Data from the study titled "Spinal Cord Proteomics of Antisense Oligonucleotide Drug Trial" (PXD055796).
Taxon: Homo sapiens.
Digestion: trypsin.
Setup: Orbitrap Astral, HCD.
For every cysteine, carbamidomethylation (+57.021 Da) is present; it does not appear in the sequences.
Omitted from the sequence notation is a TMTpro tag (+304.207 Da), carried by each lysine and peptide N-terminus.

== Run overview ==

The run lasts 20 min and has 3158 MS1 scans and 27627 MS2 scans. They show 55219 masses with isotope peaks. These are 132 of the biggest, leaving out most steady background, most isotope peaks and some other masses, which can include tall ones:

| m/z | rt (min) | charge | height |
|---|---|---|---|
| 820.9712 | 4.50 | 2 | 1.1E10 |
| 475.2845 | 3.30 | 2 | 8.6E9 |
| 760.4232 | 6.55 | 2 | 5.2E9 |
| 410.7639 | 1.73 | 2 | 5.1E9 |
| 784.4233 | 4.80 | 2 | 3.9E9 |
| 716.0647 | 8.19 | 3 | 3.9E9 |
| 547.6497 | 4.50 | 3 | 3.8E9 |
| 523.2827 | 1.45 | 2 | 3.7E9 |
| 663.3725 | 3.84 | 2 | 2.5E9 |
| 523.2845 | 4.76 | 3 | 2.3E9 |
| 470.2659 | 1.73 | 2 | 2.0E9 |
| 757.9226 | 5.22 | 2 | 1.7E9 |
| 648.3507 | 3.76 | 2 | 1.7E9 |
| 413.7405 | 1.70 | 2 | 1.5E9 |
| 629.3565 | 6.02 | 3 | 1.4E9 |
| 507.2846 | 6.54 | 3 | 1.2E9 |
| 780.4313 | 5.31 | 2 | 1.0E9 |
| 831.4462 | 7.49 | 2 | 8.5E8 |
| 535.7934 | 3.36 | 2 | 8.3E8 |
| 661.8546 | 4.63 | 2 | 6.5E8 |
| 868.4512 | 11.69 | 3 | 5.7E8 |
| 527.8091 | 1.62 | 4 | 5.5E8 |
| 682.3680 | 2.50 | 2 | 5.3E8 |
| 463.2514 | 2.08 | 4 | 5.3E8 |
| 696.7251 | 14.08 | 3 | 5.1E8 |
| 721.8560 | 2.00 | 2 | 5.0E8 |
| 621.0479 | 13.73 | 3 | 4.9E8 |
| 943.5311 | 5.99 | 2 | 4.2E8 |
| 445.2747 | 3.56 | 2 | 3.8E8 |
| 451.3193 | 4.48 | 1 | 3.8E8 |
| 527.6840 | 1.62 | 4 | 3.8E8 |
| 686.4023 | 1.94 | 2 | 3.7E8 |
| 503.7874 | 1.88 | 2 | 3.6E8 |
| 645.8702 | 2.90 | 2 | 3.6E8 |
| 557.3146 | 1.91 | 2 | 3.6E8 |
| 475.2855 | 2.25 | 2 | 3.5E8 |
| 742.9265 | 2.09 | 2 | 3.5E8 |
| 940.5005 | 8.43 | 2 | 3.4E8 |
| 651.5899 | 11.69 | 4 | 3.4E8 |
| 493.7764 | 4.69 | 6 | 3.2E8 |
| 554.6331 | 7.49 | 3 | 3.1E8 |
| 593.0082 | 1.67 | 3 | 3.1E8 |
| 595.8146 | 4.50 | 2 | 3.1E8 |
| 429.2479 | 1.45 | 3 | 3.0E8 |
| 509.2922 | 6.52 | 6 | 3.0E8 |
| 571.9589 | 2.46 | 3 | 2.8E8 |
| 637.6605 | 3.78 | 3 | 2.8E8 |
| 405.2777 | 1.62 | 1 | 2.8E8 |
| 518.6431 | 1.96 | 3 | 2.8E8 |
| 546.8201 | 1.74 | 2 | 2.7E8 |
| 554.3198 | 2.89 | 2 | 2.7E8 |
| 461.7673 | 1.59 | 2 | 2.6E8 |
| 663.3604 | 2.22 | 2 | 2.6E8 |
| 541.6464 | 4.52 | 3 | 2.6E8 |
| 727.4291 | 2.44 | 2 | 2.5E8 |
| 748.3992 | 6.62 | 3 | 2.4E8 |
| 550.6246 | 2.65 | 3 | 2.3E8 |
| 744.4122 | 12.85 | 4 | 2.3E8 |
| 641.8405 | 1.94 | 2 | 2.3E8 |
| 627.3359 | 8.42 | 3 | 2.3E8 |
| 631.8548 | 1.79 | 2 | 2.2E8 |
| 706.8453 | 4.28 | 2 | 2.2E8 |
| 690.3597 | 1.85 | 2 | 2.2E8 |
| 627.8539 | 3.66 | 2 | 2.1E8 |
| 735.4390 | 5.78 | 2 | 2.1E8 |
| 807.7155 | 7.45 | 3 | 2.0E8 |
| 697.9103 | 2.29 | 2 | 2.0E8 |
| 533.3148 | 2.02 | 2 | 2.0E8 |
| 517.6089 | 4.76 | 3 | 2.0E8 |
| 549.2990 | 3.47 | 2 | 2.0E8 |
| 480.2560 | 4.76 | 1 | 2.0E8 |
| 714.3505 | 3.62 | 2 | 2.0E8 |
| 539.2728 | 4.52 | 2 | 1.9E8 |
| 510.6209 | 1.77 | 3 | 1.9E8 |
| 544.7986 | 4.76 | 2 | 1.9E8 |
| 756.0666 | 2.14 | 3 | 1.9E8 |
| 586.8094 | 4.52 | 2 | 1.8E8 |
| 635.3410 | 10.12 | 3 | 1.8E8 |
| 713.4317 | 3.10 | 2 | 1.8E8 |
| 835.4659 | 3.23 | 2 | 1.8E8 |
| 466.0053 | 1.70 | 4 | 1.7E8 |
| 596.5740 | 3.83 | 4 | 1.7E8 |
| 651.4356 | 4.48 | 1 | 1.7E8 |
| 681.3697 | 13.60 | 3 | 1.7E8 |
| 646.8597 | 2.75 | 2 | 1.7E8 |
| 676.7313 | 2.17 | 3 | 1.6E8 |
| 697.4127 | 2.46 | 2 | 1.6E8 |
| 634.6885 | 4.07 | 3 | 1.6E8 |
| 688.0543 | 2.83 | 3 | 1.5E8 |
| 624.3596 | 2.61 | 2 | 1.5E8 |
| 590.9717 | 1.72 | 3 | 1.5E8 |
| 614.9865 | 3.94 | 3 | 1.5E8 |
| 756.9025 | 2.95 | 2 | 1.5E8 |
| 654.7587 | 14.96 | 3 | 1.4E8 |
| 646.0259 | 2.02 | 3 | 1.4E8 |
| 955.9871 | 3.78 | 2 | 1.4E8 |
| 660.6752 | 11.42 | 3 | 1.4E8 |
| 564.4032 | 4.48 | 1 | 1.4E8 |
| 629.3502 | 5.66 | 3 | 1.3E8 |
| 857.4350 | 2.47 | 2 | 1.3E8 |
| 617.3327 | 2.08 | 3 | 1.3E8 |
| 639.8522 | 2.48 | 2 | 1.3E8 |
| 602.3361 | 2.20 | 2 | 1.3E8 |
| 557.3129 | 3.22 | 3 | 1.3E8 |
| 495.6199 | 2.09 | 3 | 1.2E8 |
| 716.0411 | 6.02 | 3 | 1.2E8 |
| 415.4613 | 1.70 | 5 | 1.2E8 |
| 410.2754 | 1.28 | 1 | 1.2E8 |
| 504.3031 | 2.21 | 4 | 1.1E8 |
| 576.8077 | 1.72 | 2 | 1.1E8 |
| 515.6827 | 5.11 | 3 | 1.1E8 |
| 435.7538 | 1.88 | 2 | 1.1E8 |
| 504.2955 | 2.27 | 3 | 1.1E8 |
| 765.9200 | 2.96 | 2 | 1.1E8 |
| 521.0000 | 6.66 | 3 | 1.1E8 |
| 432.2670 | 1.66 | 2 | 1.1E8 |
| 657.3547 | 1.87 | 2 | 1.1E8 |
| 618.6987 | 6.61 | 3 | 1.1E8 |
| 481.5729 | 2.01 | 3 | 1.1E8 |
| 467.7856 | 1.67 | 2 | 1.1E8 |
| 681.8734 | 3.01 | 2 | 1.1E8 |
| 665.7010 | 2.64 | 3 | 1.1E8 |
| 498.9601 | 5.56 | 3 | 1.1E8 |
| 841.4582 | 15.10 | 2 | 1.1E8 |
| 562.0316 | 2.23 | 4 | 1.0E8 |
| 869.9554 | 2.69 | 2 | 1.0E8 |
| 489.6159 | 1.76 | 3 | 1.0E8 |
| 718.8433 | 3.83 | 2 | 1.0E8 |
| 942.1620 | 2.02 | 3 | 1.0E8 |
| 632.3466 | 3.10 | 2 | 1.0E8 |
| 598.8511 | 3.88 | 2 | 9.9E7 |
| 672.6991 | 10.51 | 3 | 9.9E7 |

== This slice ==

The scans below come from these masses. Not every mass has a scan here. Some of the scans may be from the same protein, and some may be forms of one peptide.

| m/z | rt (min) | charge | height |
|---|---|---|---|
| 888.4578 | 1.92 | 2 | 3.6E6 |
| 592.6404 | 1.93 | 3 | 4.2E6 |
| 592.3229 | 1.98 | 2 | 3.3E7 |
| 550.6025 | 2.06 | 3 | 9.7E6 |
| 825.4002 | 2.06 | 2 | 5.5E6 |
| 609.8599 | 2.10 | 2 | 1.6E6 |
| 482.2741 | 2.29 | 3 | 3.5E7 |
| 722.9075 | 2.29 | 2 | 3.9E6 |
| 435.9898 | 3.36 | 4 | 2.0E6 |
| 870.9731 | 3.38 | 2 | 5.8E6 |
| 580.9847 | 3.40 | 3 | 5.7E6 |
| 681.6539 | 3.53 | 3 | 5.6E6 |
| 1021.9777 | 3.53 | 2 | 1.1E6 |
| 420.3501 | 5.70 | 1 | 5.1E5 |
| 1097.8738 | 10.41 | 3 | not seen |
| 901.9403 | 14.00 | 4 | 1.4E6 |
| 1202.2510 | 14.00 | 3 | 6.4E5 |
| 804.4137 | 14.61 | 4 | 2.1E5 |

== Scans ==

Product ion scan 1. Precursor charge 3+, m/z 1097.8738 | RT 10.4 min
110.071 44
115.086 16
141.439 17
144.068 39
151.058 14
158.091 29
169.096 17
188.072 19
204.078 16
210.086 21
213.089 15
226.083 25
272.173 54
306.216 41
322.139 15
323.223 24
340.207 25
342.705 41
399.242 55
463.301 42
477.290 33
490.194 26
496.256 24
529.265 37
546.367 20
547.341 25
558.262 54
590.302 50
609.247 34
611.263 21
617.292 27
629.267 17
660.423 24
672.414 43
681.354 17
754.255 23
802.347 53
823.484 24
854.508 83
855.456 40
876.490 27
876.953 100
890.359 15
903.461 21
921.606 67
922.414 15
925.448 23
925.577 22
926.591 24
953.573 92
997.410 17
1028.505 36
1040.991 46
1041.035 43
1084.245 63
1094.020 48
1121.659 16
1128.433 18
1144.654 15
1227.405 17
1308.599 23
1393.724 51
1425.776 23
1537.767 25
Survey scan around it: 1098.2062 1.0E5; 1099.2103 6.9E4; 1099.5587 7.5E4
Peak annotations: b6 at 953.573 | b5 at 854.508 | b4++ at 399.242 | y2 at 272.173 | y7-NH3 at 802.347 | y5 at 590.302 | immonium H at 110.071 | b6++ at 477.290 | y1-NH3 at 158.091 | b2 at 547.341 | b3 at 660.423 | a6 at 925.577 | b8 at 1121.659
Putative IDs: {"IEIHGVPADCARQETDYVLNN[+0.9840]GFNPR via the M+1 peak": "about even"}
Protein: 1-phosphatidylinositol 4,5-bisphosphate phosphodiesterase delta-3 (PLCD3, Q8N3E9), if the peptide is right

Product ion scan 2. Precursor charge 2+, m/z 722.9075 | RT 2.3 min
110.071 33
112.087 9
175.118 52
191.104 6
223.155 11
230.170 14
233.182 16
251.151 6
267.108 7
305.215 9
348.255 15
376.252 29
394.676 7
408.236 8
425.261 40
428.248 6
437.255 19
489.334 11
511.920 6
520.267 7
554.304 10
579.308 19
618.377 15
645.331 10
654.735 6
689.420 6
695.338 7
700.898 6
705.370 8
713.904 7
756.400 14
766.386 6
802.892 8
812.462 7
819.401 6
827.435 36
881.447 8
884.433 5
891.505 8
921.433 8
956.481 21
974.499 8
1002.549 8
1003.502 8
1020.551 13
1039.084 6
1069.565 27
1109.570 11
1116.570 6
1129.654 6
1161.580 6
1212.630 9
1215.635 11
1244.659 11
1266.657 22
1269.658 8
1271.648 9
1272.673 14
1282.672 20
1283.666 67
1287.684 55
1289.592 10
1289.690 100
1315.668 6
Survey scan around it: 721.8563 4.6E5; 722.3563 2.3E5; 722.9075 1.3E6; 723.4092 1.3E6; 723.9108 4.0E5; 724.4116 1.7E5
Peak annotations: y1 at 175.118 | y3 at 425.261 | y7 at 827.435 | immonium H at 110.071 | b1 at 376.252 | y9 at 1069.565 | y8 at 956.481 | b8++ at 579.308 | b3 at 618.377 | a1 at 348.255 | y6 at 756.400 | b7 at 1020.551 | b2 at 489.334 | y4 at 554.304 | whole tag at 305.215 | immonium R-NH3 at 112.087 | b7-H2O at 1002.549 | y3-NH3 at 408.236 | b6 at 891.505 | p-H2O++ at 713.904 | b4 at 689.420
Putative IDs: {"ALEATTEHIR": "almost certain"}
Protein: Talin-1 (TLN1, Q9Y490)

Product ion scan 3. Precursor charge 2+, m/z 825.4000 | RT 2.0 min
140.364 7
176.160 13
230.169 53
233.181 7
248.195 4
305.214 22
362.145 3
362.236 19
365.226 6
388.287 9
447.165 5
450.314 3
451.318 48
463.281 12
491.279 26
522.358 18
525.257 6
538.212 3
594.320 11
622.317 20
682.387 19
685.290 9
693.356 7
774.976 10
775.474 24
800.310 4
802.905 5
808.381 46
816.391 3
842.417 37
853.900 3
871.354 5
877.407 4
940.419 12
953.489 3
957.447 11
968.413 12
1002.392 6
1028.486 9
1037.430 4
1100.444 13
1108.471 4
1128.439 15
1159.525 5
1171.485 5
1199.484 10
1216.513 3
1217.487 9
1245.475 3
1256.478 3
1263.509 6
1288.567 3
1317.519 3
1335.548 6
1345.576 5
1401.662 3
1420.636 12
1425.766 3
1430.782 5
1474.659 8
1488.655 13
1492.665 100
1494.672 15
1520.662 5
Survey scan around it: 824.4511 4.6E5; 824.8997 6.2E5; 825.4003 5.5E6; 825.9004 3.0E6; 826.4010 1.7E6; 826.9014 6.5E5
Peak annotations: y1 at 451.318 | b5 at 808.381 | y4 at 842.417 | b2 at 491.279 | whole tag at 305.214 | b3 at 622.317 | y3 at 682.387 | b1 at 362.236 | y2 at 522.358 | b7 at 1128.439 | a7 at 1100.444 | b6 at 968.413 | y5-NH3 at 940.419 | a2 at 463.281 | y5 at 957.447 | a3 at 594.320 | b8 at 1199.484 | y6 at 1028.486 | b4 at 693.356 | y7 at 1159.525 | a8 at 1171.485 | y8 at 1288.567 | p-H2O++ at 816.391
Putative IDs: {"GEMADCCAK": "almost certain"}
Protein: Albumin (ALB, P02768)

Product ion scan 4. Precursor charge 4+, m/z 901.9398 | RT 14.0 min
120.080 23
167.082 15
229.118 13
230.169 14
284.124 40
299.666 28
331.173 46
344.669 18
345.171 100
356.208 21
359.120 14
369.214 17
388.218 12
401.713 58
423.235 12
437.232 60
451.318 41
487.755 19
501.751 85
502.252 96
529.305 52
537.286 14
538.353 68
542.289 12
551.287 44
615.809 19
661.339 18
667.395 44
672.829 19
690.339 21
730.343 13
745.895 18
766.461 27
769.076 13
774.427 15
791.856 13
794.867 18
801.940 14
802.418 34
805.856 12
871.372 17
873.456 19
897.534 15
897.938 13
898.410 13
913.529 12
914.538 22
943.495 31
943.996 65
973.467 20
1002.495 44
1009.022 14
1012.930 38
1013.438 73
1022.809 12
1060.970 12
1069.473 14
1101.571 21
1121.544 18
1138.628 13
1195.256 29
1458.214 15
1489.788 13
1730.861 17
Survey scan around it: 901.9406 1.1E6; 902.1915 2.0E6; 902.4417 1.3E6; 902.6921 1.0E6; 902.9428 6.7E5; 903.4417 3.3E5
Peak annotations: b3++ at 345.171 | b6++ isotope at 502.252 | b6++ at 501.751 | b15++ isotope at 1013.438 | y2 at 538.353 | y15++ isotope at 943.996 | b5++ at 437.232 | b4++ at 401.713 | b2 at 529.305 | b6 at 1002.495 | b7++ at 551.287 | y3 at 667.395 | y1 at 451.318 | b15++ at 1012.930 | b4 at 802.418 | y15++ at 943.495 | y4 at 766.461 | immonium F at 120.080 | b7 at 1101.571 | b8++ at 615.809 | b5 at 873.456 | b9++ at 672.829 | b11++ at 794.867 | a3 at 661.339 | internal-PSLA at 369.214 | a4 at 774.427 | y16++ at 1009.022 | b16++ at 1069.473 | internal-END at 359.120 | internal-EV at 229.118 | b10++ at 730.343 | y5 at 913.529 | b16-NH3++ at 1060.970
Putative IDs: {"SHCIAEVENDEMPADLPSLAADFVESK + a sodium ion in place of a proton (+21.982 Da) (site open)": "highly likely"}
Protein: Albumin (ALB, P02768)

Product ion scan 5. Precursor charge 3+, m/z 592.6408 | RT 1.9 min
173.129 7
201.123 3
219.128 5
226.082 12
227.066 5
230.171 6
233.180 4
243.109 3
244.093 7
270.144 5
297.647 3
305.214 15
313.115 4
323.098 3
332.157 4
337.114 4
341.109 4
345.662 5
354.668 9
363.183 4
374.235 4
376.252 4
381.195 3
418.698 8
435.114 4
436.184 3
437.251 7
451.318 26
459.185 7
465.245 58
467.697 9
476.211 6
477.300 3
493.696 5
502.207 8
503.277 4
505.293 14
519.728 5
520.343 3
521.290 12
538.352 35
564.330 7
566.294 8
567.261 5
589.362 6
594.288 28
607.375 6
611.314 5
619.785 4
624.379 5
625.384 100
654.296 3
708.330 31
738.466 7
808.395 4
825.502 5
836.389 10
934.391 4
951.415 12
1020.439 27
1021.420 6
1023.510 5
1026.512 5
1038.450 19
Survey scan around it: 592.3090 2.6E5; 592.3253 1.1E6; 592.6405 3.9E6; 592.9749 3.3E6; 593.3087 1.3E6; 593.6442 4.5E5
Peak annotations: y3 at 625.384 | b1 at 465.245 | y2 at 538.352 | b3 at 708.330 | b2 at 594.288 | b6-H2O at 1020.439 | y1 at 451.318 | b6 at 1038.450 | whole tag at 305.214 | b5 at 951.415 | internal-EN-H2O at 226.082 | b4 at 836.389 | a2 at 566.294 | internal-SI-CO at 173.129 | internal-EN at 244.093 | y4 at 738.466 | a1 at 437.251 | y3-H2O at 607.375 | b6-NH3 at 1021.420 | y5 at 825.502 | a4 at 808.395 | b5-NH3 at 934.391 | internal-SI at 201.123 | internal-NQ at 243.109 | y2-H2O at 520.343
Putative IDs: {"CENQDSISSK": "almost certain"}
Protein: Albumin (ALB, P02768)

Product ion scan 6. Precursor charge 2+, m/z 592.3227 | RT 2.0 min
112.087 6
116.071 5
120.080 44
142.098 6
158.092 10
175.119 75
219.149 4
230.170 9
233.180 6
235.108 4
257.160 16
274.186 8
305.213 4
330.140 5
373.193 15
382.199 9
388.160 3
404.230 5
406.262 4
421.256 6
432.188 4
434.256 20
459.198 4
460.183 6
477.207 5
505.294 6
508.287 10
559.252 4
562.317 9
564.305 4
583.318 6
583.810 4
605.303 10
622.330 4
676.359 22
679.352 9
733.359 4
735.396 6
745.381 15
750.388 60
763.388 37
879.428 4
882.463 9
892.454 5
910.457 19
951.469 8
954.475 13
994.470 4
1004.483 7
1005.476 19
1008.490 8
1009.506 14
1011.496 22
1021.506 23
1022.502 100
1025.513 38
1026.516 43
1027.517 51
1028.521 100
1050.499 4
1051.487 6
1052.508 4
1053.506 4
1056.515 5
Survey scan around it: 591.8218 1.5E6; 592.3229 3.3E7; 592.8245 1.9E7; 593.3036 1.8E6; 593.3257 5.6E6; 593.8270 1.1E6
Peak annotations: y1 at 175.119 | y7 at 750.388 | immonium F at 120.080 | b5 at 763.388 | b4 at 676.359 | b1 at 434.256 | b6 at 910.457 | y2-NH3 at 257.160 | b5-H2O at 745.381 | y1-NH3 at 158.092 | y4 at 508.287 | y5-NH3 at 605.303 | a6 at 882.463 | b3 at 562.317 | y6 at 679.352 | y2 at 274.186 | y3 at 421.256 | immonium R-NH3 at 112.087 | b2 at 505.294 | a5 at 735.396 | p-H2O++ at 583.318 | b6-H2O at 892.454 | internal-AGNS at 330.140 | y3-NH3 at 404.230 | a1 at 406.262 | internal-SF at 235.108 | y5 at 622.330 | whole tag at 305.213 | p-NH3++ at 583.810 | y7-NH3 at 733.359
Putative IDs: {"EAGNSFVR": "almost certain"}
Protein: 1-phosphatidylinositol 4,5-bisphosphate phosphodiesterase delta-3 (PLCD3, Q8N3E9)

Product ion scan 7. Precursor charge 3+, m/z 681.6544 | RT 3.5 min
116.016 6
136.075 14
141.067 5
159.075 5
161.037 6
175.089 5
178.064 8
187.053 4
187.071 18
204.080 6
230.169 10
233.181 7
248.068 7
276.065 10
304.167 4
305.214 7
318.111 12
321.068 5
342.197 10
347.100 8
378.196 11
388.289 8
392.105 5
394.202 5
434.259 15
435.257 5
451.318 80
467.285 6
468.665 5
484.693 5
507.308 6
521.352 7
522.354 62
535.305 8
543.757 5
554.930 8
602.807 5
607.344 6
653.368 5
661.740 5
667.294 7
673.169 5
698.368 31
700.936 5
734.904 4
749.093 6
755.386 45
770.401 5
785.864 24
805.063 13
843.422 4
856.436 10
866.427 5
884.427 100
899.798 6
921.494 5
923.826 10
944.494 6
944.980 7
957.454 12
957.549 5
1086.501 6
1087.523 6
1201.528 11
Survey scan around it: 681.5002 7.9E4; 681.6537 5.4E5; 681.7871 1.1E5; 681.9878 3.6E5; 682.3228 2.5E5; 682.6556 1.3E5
Against scan 3, this peptide measures about 393.16 Da heavier. Shared peaks include that scan's y1, y2 and y5. Shifted by that mass: scan 3's b1 to 755.386 (b4 here), b2 to 884.427 (b5 here), b4 to 1086.501 (b7 here), b5 to 1201.528 (b8 here).
Peak annotations: b5 at 884.427 | y1 at 451.318 | y2 at 522.354 | b4 at 755.386 | b3 at 698.368 | internal-GE at 187.071 | b1 at 434.259 | immonium Y at 136.075 | internal-GEM at 318.111 | y5 at 957.454 | b8 at 1201.528 | a5 at 856.436 | internal-DC at 276.065 | b2 at 535.305 | internal-ADC at 347.100 | internal-DC-CO at 248.068 | whole tag at 305.214 | a2 at 507.308 | b7 at 1086.501 | internal-CCA at 392.105 | b5-H2O at 866.427 | internal-CC at 321.068 | internal-GE-CO at 159.075
Putative IDs: {"ETYGEMADCCAK": "almost certain"}
Protein: Albumin (ALB, P02768)

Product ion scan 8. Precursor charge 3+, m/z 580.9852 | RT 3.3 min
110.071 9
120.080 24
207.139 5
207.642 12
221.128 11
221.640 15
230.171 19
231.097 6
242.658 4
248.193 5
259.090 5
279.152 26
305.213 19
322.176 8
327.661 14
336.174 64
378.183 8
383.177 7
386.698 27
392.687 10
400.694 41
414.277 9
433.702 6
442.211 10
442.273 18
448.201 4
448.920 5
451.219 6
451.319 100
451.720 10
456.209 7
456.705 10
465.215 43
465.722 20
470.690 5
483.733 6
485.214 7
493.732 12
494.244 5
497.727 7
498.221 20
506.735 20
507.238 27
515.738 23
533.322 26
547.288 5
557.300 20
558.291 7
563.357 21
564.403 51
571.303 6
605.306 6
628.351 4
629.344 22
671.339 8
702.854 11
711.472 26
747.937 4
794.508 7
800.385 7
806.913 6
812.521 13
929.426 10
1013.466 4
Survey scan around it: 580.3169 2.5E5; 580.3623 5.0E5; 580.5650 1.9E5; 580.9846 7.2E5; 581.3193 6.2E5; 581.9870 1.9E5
Peak annotations: y1 at 451.319 | b3++ at 336.174 | y2 at 564.403 | b5++ at 465.215 | b4++ at 400.694 | b2++ at 279.152 | y3 at 711.472 | immonium F at 120.080 | b6++ at 515.738 | b6-H2O++ at 506.735 | b2 at 557.300 | whole tag at 305.213 | b1 at 442.273 | b1++ at 221.640 | b3-NH3++ at 327.661 | y4 at 812.521 | b5 at 929.426 | b5-NH3++ at 456.705 | a1 at 414.277 | immonium H at 110.071 | b3 at 671.339 | y4-H2O at 794.508 | b5-H2O++ at 456.209 | b4 at 800.385 | internal-ET at 231.097 | internal-EE at 259.090
Putative IDs: {"HDNEETFLK": "almost certain"}
Protein: Albumin (ALB, P02768)

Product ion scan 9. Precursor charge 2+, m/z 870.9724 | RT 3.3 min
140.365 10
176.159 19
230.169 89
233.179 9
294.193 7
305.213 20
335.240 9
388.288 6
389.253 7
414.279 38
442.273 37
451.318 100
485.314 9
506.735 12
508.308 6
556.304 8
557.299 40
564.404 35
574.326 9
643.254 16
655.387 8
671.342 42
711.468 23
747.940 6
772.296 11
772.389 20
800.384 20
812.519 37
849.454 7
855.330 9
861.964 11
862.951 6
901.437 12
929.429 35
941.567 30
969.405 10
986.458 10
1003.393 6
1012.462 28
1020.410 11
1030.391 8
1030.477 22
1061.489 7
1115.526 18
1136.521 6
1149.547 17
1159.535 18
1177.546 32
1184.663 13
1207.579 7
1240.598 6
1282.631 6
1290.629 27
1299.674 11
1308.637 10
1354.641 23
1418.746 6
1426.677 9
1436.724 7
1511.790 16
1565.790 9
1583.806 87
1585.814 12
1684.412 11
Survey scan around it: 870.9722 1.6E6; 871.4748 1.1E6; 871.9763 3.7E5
Same neutral mass as scan 8, in a different charge state and at about the same time. Recurring here: that scan's b2, b3, b4, b5, y1, y2, y3 and y4.
Peak annotations: y1 at 451.318 | b3 at 671.342 | b2 at 557.299 | a1 at 414.279 | y4 at 812.519 | b1 at 442.273 | b5 at 929.429 | y2 at 564.404 | b7 at 1177.546 | y5 at 941.567 | b6-H2O at 1012.462 | b8 at 1290.629 | y3 at 711.468 | b6 at 1030.477 | b4 at 800.384 | whole tag at 305.213 | a4 at 772.389 | b7-H2O at 1159.535 | a7 at 1149.547 | a5 at 901.437 | b6-H2O++ at 506.735 | p-H2O++ at 861.964 | y8 at 1299.674
Putative IDs: {"HDNEETFLK": "almost certain"}
Protein: Albumin (ALB, P02768)

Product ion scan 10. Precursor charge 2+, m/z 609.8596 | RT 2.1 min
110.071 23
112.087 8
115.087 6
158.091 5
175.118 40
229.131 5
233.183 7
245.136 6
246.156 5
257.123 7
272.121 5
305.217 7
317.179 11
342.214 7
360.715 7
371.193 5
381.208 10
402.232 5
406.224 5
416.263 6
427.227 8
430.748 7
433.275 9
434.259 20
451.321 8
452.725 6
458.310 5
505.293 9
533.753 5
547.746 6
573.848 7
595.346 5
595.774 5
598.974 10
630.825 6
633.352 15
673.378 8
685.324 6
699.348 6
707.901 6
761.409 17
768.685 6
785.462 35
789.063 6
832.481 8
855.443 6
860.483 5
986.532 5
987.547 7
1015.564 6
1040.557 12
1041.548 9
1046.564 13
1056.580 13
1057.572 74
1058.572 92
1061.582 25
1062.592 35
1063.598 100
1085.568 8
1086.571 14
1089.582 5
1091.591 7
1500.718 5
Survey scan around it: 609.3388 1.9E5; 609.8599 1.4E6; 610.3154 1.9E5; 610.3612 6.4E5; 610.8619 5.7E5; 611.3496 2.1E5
Peak annotations: y1 at 175.118 | y7 at 785.462 | b1 at 434.259 | b4 at 761.409 | b3 at 633.352 | b2 at 505.293 | immonium R-NH3 at 112.087 | a5 at 832.481 | y3-NH3 at 342.214 | y1-NH3 at 158.091 | y2 at 246.156 | y2-NH3 at 229.131 | b5 at 860.483 | y4 at 458.310
Putative IDs: {"EAQQVLAR": "almost certain"}
Protein: Ankyrin repeat domain-containing protein 35 (ANKRD35, Q8N283)

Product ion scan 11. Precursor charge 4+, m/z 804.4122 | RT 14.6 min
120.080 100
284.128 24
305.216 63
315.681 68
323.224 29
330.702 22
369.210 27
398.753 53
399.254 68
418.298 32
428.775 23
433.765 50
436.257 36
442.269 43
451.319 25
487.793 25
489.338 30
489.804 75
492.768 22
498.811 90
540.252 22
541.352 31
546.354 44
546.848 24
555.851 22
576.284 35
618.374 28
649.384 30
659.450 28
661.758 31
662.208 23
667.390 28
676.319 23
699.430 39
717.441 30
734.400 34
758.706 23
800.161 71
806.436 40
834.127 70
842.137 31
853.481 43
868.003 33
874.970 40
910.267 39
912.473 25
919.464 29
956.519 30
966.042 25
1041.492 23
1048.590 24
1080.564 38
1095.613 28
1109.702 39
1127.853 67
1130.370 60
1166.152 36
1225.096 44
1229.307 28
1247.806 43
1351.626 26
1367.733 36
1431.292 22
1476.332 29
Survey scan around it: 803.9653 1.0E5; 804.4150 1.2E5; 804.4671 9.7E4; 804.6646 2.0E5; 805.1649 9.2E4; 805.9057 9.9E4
Peak annotations: immonium F at 120.080 | p-NH3++++ at 800.161 | y14-H2O++ at 874.970 | b4-H2O at 699.430 | y11++ at 734.400 | b1 at 418.298 | y3-H2O at 649.384 | b2 at 489.338 | b4 at 717.441 | y3 at 667.390 | b3 at 618.374 | internal-PSLA at 369.210 | b9 at 1351.626 | y1 at 451.319
Putative IDs: {"IAEVENDEM[+15.9949]PADLPSLAADFVESK": "more likely than not"}
Protein: Albumin (ALB, P02768), if the peptide is right

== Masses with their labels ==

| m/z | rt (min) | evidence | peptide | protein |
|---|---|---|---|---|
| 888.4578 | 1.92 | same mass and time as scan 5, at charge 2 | CENQDSISSK | ALB |
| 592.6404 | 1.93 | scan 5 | CENQDSISSK | ALB |
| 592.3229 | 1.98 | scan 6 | EAGNSFVR | PLCD3 |
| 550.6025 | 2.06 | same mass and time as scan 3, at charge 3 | GEMADCCAK | ALB |
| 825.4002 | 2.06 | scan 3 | GEMADCCAK | ALB |
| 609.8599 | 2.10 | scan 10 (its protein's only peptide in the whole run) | EAQQVLAR | ANKRD35 (rests on one peptide) |
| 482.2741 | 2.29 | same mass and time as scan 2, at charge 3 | ALEATTEHIR | TLN1 |
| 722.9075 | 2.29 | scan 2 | ALEATTEHIR | TLN1 |
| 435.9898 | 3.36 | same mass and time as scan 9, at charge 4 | HDNEETFLK | ALB |
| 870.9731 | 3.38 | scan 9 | HDNEETFLK | ALB |
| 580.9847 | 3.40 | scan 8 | HDNEETFLK | ALB |
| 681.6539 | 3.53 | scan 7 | ETYGEMADCCAK | ALB |
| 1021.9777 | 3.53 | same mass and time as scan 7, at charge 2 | ETYGEMADCCAK | ALB |
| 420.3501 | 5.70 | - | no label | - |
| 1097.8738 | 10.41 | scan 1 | IEIHGVPADCARQETDYVLNN[+0.9840]GFNPR via the M+1 peak (uncertain) | PLCD3, if the peptide is right |
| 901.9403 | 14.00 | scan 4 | SHCIAEVENDEMPADLPSLAADFVESK plus a sodium ion in place of a proton (+21.982 Da), site not determined | ALB |
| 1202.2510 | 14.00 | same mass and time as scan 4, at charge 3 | SHCIAEVENDEMPADLPSLAADFVESK plus a sodium ion in place of a proton (+21.982 Da), site not determined | ALB |
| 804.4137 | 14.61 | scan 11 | IAEVENDEM[+15.9949]PADLPSLAADFVESK (uncertain) | ALB, if the peptide is right |

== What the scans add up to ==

- Scans 3, 4, 5, 7, 8 and 9: 5 peptides of Albumin (ALB, P02768). These scans cover residues 106-117, 152-160, 289-298 and 311-337 of its 609 residues. Scan 11 may belong here too.